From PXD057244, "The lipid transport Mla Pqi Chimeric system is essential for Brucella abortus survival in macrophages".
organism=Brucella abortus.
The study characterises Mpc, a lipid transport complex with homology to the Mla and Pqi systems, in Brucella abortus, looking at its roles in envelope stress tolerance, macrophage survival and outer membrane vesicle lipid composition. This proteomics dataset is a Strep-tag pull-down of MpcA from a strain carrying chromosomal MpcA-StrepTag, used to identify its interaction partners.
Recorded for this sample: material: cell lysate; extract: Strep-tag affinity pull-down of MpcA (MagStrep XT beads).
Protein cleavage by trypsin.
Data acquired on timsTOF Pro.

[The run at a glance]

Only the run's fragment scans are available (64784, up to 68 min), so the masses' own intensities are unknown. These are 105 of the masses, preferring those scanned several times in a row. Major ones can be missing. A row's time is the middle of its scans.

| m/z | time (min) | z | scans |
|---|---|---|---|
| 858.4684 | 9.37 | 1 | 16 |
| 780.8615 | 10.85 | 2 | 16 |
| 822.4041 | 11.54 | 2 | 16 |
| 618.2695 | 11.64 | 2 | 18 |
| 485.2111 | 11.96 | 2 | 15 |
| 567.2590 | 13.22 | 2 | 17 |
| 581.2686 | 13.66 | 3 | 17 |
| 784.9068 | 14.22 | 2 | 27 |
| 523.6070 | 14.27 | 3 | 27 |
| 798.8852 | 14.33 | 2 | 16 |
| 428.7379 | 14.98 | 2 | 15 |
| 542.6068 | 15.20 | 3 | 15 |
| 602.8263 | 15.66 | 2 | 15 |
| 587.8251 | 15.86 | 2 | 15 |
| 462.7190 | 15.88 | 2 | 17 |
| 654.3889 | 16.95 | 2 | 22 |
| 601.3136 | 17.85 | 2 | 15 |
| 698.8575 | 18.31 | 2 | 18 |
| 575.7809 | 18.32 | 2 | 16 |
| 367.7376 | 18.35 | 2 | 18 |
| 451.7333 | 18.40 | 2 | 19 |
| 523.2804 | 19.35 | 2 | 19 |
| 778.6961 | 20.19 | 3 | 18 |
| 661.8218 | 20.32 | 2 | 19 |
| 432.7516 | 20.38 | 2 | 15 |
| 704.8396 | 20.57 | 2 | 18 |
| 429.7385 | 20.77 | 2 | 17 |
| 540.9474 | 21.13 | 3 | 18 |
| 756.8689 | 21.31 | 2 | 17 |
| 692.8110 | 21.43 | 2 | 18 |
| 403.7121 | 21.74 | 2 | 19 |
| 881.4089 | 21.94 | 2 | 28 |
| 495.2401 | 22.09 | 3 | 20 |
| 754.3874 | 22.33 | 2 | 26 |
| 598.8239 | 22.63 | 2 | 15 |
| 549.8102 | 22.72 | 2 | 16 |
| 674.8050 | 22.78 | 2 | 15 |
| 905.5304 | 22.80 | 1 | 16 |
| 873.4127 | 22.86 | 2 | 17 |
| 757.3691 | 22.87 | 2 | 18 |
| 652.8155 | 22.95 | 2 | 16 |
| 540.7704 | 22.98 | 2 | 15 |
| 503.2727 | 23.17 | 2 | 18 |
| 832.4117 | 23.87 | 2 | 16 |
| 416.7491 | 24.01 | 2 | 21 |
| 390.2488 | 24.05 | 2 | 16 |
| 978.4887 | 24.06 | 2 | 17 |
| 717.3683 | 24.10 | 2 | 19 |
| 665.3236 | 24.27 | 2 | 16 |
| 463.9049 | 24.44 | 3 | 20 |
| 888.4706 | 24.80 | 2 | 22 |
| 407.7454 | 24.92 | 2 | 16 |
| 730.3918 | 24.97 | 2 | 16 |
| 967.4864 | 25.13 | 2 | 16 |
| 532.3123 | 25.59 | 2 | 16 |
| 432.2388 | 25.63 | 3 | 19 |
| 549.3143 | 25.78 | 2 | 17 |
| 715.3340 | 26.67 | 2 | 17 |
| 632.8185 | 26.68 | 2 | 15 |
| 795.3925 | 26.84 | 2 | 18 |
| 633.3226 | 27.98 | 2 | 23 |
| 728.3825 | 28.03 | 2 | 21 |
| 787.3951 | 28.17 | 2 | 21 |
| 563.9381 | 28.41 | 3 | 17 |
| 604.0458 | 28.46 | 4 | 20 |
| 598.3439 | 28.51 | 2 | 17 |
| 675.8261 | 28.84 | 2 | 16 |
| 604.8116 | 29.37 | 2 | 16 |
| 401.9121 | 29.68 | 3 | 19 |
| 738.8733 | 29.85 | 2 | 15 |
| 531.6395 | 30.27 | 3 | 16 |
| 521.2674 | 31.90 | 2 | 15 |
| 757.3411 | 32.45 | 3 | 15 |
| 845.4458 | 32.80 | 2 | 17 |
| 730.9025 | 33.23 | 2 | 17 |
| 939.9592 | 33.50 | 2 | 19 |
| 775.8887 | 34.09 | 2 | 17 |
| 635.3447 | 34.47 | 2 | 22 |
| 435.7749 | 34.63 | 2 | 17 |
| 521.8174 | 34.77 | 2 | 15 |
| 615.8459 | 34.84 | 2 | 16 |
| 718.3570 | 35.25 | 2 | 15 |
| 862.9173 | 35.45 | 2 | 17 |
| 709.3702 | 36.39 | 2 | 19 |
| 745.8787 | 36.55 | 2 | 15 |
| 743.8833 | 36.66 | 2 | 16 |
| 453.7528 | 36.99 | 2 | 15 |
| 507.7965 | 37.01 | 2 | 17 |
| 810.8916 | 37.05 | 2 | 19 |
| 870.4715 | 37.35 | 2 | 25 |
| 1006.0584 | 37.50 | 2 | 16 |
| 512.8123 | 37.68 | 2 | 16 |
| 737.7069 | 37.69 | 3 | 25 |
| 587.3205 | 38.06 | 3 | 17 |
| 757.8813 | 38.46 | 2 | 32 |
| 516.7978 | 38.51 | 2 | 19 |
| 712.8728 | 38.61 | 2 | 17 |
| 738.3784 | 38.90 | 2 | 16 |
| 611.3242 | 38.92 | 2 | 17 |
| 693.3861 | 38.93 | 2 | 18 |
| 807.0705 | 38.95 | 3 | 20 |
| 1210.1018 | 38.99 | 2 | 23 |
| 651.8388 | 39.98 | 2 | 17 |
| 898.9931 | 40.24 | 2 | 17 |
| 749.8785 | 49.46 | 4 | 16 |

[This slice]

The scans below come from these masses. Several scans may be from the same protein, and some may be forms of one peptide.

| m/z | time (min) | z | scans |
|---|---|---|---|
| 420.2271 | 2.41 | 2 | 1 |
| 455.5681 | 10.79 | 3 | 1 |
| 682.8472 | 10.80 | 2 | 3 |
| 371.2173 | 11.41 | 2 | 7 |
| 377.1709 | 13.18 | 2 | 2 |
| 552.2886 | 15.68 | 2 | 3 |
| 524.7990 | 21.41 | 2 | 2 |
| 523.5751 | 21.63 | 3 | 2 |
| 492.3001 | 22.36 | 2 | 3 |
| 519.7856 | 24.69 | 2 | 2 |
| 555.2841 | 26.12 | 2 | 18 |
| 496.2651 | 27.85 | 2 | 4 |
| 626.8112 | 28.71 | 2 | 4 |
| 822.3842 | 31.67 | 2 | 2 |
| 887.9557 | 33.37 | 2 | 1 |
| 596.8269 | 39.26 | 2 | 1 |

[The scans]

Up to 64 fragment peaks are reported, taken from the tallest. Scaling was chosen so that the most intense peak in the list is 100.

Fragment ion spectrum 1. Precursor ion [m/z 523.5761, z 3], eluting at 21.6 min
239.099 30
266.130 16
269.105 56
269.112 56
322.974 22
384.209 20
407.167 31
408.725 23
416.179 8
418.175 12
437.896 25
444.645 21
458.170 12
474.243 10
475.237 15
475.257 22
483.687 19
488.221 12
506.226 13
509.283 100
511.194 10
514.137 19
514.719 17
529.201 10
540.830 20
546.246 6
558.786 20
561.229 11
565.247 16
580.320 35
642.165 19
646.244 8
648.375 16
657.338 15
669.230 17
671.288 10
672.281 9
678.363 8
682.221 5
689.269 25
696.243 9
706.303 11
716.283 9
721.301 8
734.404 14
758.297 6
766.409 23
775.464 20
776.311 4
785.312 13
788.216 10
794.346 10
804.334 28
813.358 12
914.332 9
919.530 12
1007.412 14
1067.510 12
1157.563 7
Suggested sequence: MHFASDNWAGAHPK (confidence 0.90)
Protein: L-threonine aldolase (BruAb2_0052, Q57A31)
Peak assignments: 509.283: y5, 580.320: y6, 766.409: y7, 269.105: b2, 416.179: b3, 689.269: b6, 785.312: b7-H2O

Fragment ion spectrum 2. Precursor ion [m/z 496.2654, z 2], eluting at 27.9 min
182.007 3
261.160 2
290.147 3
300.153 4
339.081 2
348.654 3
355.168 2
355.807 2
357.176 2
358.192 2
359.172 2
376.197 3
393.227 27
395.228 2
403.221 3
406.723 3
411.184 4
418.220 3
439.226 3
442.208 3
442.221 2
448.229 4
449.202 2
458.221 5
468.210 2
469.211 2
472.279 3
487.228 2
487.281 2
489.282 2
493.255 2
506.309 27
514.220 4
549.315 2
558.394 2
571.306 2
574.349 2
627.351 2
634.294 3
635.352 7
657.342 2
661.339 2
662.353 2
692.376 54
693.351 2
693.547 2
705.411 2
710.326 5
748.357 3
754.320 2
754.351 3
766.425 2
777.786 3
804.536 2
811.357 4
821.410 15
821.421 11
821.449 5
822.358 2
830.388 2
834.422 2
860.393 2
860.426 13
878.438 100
Suggested sequence: IGEGEIFAR (confidence 0.99)
Protein: L-threonine aldolase (BruAb2_0052, Q57A31)
Peak assignments: 393.227: y3, 506.309: y4, 635.352: y5, 692.376: y6, 821.421: y7, 878.438: y8, 300.153: b3, 357.176: b4, 376.197: y3-NH3, 489.282: y4-NH3, 860.426: y8-H2O, 468.210: b5-H2O, 261.160: internal-IF

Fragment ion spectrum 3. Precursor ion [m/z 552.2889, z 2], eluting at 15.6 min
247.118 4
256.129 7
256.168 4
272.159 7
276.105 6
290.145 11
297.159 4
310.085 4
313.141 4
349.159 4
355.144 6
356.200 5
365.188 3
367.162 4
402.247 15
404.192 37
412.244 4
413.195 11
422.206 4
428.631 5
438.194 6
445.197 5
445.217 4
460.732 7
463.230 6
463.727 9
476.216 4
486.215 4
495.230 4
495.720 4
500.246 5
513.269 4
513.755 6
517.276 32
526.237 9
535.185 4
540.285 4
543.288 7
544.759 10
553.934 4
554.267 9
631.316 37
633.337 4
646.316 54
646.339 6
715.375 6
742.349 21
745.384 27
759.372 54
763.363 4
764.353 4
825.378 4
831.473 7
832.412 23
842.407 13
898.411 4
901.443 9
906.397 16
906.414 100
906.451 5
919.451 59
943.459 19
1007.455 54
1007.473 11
Suggested sequence: unassigned

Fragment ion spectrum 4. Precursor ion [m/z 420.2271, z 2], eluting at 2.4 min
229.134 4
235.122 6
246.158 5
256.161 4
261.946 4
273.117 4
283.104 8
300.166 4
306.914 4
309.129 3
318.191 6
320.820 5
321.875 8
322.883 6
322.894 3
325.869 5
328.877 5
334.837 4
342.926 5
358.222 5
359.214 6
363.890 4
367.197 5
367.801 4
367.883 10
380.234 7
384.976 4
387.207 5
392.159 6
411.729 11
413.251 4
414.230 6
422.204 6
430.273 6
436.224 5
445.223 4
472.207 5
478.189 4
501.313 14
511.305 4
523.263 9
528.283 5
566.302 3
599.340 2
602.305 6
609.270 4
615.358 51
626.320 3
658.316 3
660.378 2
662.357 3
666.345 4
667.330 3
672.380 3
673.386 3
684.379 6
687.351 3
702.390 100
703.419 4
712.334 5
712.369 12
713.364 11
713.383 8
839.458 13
Suggested sequence: HSNALAAR (confidence 0.99)
Protein: L-threonine aldolase (BruAb2_0052, Q57A31)
Peak assignments: 246.158: y2, 430.273: y4, 501.313: y5, 615.358: y6, 702.390: y7, 523.263: b5, 229.134: y2-NH3, 300.166: y3-NH3, 413.251: y4-NH3, 684.379: y7-H2O

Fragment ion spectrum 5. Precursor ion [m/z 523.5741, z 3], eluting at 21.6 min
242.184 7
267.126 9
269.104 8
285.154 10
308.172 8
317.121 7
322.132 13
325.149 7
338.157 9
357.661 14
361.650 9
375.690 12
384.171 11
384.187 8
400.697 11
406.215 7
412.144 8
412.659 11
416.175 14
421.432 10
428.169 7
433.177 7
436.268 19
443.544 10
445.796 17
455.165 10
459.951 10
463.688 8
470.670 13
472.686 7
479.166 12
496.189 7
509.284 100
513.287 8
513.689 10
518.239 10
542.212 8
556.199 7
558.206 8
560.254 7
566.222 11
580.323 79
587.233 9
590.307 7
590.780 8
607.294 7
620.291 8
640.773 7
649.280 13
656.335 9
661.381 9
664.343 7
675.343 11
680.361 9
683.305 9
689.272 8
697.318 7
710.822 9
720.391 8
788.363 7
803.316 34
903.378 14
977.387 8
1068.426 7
Same precursor as scan 1 and at about the same time. Shared peaks include scan 1's b2, b3, b6, y5 and y6.
Suggested sequence: MHFASDNWAGAHPK (confidence 0.90)
Protein: L-threonine aldolase (BruAb2_0052, Q57A31)
Peak assignments: 509.284: y5, 580.323: y6, 269.104: b2, 416.175: b3, 689.272: b6, 803.316: b7, 710.822: y13-NH3++

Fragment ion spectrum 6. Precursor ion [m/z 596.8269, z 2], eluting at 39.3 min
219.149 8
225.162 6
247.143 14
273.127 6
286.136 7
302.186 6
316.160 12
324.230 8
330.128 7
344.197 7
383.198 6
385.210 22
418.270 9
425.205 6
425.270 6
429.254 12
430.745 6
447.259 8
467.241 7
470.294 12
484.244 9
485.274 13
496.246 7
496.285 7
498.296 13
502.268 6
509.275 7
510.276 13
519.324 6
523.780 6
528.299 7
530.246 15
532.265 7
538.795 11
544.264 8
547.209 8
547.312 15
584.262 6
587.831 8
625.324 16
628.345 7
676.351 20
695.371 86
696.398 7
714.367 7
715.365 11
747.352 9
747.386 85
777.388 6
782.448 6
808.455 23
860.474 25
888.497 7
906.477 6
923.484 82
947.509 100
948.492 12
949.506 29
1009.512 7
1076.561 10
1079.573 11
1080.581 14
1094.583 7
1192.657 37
Suggested sequence: LGVDIVSFGGTK (confidence 0.90)
Protein: L-threonine aldolase (BruAb2_0052, Q57A31)
Peak assignments: 509.275: y5, 695.371: y7, 808.455: y8, 923.484: y9, 1079.573: y11, 385.210: b4, 498.296: b5, 888.497: b9, 344.197: y4-H2O, 587.831: prec-H2O++, 1192.657: prec, 1080.581: y11 isotope
Probably mixed in: VFSLAEELASK (2+, m/z 597.32): 247.143: b2, 418.270: y4, 447.259: b4, 547.312: y5, 676.351: y6, 747.386: y7, 860.474: y8, 947.509: y9, 1094.583: y10

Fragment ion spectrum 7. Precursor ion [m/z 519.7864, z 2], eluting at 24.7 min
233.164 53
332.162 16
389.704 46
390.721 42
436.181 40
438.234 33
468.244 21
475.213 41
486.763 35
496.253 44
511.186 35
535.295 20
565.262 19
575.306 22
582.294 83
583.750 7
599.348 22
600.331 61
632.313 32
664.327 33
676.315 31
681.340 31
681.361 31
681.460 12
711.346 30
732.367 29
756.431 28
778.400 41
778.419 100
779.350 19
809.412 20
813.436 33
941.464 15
Suggested sequence: FIPVSGYQK (confidence 0.98)
Protein: DUF3108 domain-containing protein (BruAb1_1991, Q57AP1)
Peak assignments: 438.234: y3, 582.294: y5, 681.361: y6, 778.419: y7, 389.704: y7++, 565.262: y5-NH3, 664.327: y6-NH3, 233.164: a2

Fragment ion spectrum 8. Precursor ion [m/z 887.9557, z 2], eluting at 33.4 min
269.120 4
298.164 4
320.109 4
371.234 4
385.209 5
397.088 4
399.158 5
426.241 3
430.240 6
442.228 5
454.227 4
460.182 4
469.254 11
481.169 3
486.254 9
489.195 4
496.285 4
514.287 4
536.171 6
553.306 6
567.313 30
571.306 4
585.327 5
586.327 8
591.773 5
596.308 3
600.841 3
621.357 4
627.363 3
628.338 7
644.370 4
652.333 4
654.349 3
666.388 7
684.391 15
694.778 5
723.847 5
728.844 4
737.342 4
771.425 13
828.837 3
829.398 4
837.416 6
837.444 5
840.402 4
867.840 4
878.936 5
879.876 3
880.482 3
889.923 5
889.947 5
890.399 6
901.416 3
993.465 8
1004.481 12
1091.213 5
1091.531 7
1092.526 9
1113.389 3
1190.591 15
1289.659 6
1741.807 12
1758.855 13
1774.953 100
Suggested sequence: AAIETVVSGPNYNLNGR (confidence 0.90)
Protein: DUF3108 domain-containing protein (BruAb1_1991, Q57AP1)
Peak assignments: 1004.481: y9, 1091.531: y10, 1190.591: y11, 1289.659: y12, 385.209: b4, 486.254: b5, 585.327: b6, 684.391: b7, 771.425: b8, 567.313: b6-H2O, 666.388: b7-H2O, 1092.526: y10 isotope

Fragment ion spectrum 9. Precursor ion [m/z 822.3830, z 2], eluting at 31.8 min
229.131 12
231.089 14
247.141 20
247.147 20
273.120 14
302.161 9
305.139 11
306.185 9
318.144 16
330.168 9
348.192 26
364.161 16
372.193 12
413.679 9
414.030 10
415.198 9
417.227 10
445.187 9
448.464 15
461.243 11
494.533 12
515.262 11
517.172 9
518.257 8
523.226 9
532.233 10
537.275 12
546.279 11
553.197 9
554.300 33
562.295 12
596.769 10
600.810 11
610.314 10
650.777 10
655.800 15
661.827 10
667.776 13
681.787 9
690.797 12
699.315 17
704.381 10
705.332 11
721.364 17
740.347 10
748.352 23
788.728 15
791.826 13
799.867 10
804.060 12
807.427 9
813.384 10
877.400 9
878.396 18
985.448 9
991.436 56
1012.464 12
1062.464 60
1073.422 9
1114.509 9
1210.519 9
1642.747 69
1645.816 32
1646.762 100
Suggested sequence: FVTSFANTEEEVDR (confidence 0.90)
Protein: L-threonine aldolase (BruAb2_0052, Q57A31)
Peak assignments: 518.257: y4, 877.400: y7, 991.436: y8, 1062.464: y9, 699.315: y12++, 247.147: b2, 348.192: b3, 273.120: y2-NH3, 372.193: y3-NH3, 523.226: y9-NH3++, 596.769: y10-NH3++, 690.797: y12-NH3++, 740.347: y13-NH3++, 229.131: b2-H2O, 813.384: prec-H2O++

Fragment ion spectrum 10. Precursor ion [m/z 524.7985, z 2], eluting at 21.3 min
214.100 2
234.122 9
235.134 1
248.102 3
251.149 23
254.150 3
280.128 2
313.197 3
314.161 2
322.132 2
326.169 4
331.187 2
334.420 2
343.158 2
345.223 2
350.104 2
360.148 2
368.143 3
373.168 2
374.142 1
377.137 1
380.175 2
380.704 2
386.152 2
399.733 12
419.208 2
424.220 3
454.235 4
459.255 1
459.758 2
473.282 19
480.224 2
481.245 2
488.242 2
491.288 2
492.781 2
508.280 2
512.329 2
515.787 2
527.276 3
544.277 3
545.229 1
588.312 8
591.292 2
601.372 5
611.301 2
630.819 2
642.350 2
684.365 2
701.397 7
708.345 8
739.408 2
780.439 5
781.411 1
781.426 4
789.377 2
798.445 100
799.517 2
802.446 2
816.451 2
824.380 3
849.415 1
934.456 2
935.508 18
Suggested sequence: LHPIDGALGR (confidence 0.99)
Protein: L-threonine aldolase (BruAb2_0052, Q57A31)
Peak assignments: 345.223: y3, 473.282: y5, 588.312: y6, 701.397: y7, 798.445: y8, 399.733: y8++, 935.508: y9, 251.149: b2, 684.365: y7-NH3, 780.439: y8-H2O, 781.426: y8-NH3, 459.255: y9-H2O++, 515.787: prec-H2O++, 326.169: internal-PID, 459.758: y9-H2O++ isotope

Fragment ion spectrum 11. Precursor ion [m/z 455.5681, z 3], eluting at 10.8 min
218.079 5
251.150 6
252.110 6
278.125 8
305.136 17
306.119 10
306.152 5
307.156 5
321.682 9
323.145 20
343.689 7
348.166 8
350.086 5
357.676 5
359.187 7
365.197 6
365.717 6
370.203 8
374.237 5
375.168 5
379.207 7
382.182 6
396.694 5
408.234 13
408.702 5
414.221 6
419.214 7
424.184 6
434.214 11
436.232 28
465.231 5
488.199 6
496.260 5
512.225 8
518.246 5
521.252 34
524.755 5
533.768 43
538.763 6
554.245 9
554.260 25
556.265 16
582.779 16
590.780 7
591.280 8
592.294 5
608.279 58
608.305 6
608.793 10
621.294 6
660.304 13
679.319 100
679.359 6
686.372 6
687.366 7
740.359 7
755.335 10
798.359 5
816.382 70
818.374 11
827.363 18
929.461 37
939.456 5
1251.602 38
Suggested sequence: LANHIHASSQMR (confidence 0.99)
Protein: L-threonine aldolase (BruAb2_0052, Q57A31)
Peak assignments: 434.214: y3, 521.252: y4, 608.279: y5, 679.319: y6, 816.382: y7, 929.461: y8, 465.231: y8++, 533.768: y9++, 590.780: y10++, 1251.602: y11, 436.232: b4, 686.372: b6, 343.689: b6++, 379.207: b7++, 798.359: y7-H2O, 524.755: y9-H2O++, 370.203: b7-H2O++, 408.234: a4, 251.150: internal-HI, 252.110: internal-NH, 323.145: internal-ANH, 591.280: y10++ isotope

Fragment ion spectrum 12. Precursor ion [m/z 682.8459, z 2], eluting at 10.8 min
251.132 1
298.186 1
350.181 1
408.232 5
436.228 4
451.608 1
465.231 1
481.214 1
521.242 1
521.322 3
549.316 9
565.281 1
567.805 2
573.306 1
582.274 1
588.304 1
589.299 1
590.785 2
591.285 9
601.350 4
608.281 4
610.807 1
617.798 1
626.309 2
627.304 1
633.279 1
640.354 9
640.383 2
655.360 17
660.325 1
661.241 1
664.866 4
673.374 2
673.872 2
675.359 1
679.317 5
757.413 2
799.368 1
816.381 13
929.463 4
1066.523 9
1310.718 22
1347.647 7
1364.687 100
The same neutral mass as scan 11, in a different charge state and at about the same time. The peaks in common include that scan's b4, y4, y5, y6, y7, y8, y8++ and y10++.
Suggested sequence: LANHIHASSQMR (confidence 0.99)
Protein: L-threonine aldolase (BruAb2_0052, Q57A31)
Peak assignments: 521.242: y4, 608.281: y5, 679.317: y6, 816.381: y7, 929.463: y8, 465.231: y8++, 1066.523: y9, 590.785: y10++, 626.309: y11++, 436.228: b4, 549.316: b5, 757.413: b7, 582.274: y10-NH3++, 617.798: y11-NH3++, 408.232: a4, 521.322: a5, 1364.687: prec

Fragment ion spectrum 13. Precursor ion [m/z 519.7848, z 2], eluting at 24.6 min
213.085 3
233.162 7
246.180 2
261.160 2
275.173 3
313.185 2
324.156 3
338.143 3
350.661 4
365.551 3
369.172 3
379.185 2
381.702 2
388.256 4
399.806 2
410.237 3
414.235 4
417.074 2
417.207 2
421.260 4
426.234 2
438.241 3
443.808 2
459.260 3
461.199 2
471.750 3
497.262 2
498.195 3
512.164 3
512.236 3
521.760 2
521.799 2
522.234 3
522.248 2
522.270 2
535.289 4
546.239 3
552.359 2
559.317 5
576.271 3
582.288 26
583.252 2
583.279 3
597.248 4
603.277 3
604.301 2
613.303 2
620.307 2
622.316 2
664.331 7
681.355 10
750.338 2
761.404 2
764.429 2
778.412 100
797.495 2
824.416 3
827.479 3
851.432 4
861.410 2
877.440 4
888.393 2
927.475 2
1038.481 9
The same precursor as scan 7 and at about the same time. Shared peaks include scan 7's y3, y5, y6 and y7.
Suggested sequence: FIPVSGYQK (confidence 0.99)
Protein: DUF3108 domain-containing protein (BruAb1_1991, Q57AP1)
Peak assignments: 275.173: y2, 438.241: y3, 582.288: y5, 681.355: y6, 778.412: y7, 261.160: b2, 664.331: y6-NH3, 233.162: a2

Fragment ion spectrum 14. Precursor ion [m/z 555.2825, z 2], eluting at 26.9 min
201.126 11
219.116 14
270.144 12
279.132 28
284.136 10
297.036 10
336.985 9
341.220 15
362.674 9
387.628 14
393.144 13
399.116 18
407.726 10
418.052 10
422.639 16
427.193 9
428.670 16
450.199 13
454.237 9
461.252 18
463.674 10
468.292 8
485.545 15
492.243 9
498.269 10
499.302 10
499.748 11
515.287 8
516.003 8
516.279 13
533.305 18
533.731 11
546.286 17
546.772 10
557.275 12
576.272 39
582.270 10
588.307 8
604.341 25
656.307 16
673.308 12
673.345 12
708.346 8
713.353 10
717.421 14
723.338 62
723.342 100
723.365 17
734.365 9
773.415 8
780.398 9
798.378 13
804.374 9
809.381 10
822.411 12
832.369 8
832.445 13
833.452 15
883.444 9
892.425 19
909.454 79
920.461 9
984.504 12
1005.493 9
Suggested sequence: SLSVFDGQTR (confidence 0.99)
Protein: DUF3108 domain-containing protein (BruAb1_1991, Q57AP1)
Peak assignments: 461.252: y4, 576.272: y5, 723.342: y6, 822.411: y7, 909.454: y8, 201.126: b2, 892.425: y8-NH3, 1005.493: y9-NH3, 270.144: b3-H2O, 516.279: b5-H2O, 546.286: prec-H2O++, 546.772: prec-NH3++

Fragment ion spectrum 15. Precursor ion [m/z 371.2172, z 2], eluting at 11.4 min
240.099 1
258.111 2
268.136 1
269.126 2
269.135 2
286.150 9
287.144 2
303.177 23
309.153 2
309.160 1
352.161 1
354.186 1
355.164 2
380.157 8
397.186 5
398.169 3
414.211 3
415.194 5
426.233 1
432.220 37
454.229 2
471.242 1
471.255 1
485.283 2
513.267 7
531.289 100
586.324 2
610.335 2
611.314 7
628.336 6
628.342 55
Suggested sequence: no peptide assigned

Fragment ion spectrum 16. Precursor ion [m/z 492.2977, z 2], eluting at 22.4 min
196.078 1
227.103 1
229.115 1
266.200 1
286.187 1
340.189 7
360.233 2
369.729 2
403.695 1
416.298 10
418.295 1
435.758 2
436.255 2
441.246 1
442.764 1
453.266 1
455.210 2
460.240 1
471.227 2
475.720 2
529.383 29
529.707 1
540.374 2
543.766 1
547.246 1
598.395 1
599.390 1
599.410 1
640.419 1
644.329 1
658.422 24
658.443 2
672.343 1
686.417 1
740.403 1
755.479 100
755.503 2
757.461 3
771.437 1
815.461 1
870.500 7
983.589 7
Suggested sequence: IDPELLKR (confidence 0.99)
Protein: L-threonine aldolase (BruAb2_0052, Q57A31)
Peak assignments: 416.298: y3, 529.383: y4, 658.422: y5, 755.479: y6, 870.500: y7, 435.758: y7++, 229.115: b2, 455.210: b4, 286.187: y2-NH3, 640.419: y5-H2O, 369.729: y6-NH3++, 983.589: prec, 227.103: internal-PE, 436.255: y7++ isotope

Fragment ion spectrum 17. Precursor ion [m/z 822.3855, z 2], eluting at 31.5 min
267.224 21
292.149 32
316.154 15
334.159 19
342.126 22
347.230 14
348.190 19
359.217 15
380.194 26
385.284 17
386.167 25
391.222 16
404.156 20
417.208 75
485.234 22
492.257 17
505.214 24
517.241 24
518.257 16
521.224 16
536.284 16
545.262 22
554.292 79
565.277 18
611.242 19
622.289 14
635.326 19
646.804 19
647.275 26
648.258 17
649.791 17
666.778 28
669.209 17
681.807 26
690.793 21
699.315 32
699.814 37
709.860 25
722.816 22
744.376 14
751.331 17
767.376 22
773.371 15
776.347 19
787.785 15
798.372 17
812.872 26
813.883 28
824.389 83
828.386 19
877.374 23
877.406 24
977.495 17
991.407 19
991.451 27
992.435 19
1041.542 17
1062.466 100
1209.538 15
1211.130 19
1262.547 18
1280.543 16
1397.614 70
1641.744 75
The same precursor as scan 9 and at about the same time. The peaks in common include that scan's b3, y4, y7, y8, y9 and y12++.
Suggested sequence: FVTSFANTEEEVDR (confidence 0.99)
Protein: L-threonine aldolase (BruAb2_0052, Q57A31)
Peak assignments: 518.257: y4, 776.347: y6, 877.406: y7, 991.451: y8, 1062.466: y9, 1209.538: y10, 1397.614: y12, 699.315: y12++, 348.190: b3, 767.376: b7, 690.793: y12-NH3++, 417.208: b4-H2O, 635.326: b6-H2O, 813.883: prec-NH3++, 699.814: y12++ isotope

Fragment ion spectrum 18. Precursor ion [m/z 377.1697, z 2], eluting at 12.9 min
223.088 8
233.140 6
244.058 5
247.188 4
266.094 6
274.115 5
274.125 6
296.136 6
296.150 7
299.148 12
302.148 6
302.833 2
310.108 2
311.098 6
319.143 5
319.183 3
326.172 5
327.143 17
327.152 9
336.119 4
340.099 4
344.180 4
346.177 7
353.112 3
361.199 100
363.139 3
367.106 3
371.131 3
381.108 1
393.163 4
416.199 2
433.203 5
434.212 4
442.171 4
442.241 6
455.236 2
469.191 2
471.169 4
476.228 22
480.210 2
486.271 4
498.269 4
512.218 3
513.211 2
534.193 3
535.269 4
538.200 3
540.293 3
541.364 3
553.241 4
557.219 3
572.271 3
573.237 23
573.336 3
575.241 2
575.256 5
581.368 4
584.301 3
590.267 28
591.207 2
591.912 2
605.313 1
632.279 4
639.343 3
Suggested sequence: not identified

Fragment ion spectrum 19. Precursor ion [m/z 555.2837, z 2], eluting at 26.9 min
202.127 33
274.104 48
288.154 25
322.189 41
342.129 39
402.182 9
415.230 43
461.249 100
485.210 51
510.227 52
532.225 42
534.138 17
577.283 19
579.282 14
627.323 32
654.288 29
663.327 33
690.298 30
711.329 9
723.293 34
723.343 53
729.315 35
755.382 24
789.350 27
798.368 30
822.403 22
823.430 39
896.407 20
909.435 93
The same precursor as scan 14 and at about the same time. Recurring here: that scan's y4, y6, y7 and y8.
Suggested sequence: SLSVFDGQTR (confidence 0.90)
Protein: DUF3108 domain-containing protein (BruAb1_1991, Q57AP1)
Peak assignments: 461.249: y4, 723.343: y6, 822.403: y7, 909.435: y8, 288.154: b3

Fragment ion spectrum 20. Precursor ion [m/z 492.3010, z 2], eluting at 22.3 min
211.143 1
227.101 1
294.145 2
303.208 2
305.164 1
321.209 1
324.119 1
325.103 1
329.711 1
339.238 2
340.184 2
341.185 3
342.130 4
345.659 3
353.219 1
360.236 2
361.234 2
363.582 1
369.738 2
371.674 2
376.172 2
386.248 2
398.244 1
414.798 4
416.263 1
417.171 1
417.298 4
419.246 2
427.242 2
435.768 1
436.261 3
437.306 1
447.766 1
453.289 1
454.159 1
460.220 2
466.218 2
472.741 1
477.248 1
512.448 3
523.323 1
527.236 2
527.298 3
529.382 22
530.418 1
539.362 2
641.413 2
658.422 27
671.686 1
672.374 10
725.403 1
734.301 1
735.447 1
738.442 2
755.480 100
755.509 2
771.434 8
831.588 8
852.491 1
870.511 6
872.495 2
The same precursor as scan 16 and at about the same time. Recurring here: scan 16's y4, y5, y6 and y7.
Suggested sequence: IDPELLKR (confidence 0.98)
Protein: L-threonine aldolase (BruAb2_0052, Q57A31)
Peak assignments: 303.208: y2, 529.382: y4, 658.422: y5, 329.711: y5++, 755.480: y6, 870.511: y7, 321.209: y5-NH3++, 738.442: y6-NH3, 852.491: y7-H2O, 427.242: y7-NH3++, 227.101: internal-PE, 324.119: internal-DPE-H2O, 340.184: internal-PEL, 342.130: internal-DPE

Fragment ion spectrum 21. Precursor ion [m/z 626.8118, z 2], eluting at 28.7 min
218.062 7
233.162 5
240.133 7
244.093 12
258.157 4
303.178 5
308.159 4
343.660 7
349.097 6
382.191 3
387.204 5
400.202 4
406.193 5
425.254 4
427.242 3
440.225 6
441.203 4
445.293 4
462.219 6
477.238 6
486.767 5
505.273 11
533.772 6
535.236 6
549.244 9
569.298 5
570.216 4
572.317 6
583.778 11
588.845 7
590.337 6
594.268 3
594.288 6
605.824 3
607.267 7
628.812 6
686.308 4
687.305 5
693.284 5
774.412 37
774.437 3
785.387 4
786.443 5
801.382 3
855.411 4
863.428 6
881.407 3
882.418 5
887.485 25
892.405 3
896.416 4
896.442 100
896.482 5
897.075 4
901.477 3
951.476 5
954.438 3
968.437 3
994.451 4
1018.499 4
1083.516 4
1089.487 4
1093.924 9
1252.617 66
Suggested sequence: DAGLPLHMDGAR (confidence 0.99)
Protein: L-threonine aldolase (BruAb2_0052, Q57A31)
Peak assignments: 303.178: y3, 549.244: y5, 686.308: y6, 343.660: y6++, 400.202: y7++, 896.442: y8, 505.273: y9++, 533.772: y10++, 569.298: y11++, 244.093: b3, 1252.617: prec, 382.191: internal-LHM, 594.268: internal-PLHMD

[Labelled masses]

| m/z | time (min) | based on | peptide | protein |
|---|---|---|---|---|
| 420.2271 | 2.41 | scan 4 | HSNALAAR | L-threonine aldolase (Q57A31) |
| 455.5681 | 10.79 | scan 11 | LANHIHASSQMR | L-threonine aldolase (Q57A31) |
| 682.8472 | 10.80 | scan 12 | LANHIHASSQMR | L-threonine aldolase (Q57A31) |
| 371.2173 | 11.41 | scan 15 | unknown | - |
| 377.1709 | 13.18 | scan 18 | unknown | - |
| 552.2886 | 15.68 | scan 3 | unknown | - |
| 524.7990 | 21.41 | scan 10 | LHPIDGALGR | L-threonine aldolase (Q57A31) |
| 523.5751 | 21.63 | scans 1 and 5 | MHFASDNWAGAHPK | L-threonine aldolase (Q57A31) |
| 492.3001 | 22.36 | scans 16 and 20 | IDPELLKR | L-threonine aldolase (Q57A31) |
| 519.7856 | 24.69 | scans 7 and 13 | FIPVSGYQK | DUF3108 domain-containing protein (Q57AP1) |
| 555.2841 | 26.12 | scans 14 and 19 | SLSVFDGQTR | DUF3108 domain-containing protein (Q57AP1) |
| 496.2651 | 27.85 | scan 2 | IGEGEIFAR | L-threonine aldolase (Q57A31) |
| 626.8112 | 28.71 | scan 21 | DAGLPLHMDGAR | L-threonine aldolase (Q57A31) |
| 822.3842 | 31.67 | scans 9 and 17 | FVTSFANTEEEVDR | L-threonine aldolase (Q57A31) |
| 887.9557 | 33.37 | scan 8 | AAIETVVSGPNYNLNGR | DUF3108 domain-containing protein (Q57AP1) |
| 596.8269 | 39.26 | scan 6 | LGVDIVSFGGTK | L-threonine aldolase (Q57A31) |

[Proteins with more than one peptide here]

- Scans 1, 2, 4, 5, 6, 9, 10, 11, 12, 16, 17, 20 and 21: 9 peptides of L-threonine aldolase (BruAb2_0052, Q57A31). These scans cover residues 1-14, 102-119, 163-174, 193-204, 260-279 and 321-343 of its 349 residues.
- Scans 7, 8, 13, 14 and 19: 3 peptides of DUF3108 domain-containing protein (BruAb1_1991, Q57AP1). These scans cover residues 55-71, 173-182 and 211-219 of its 271 residues.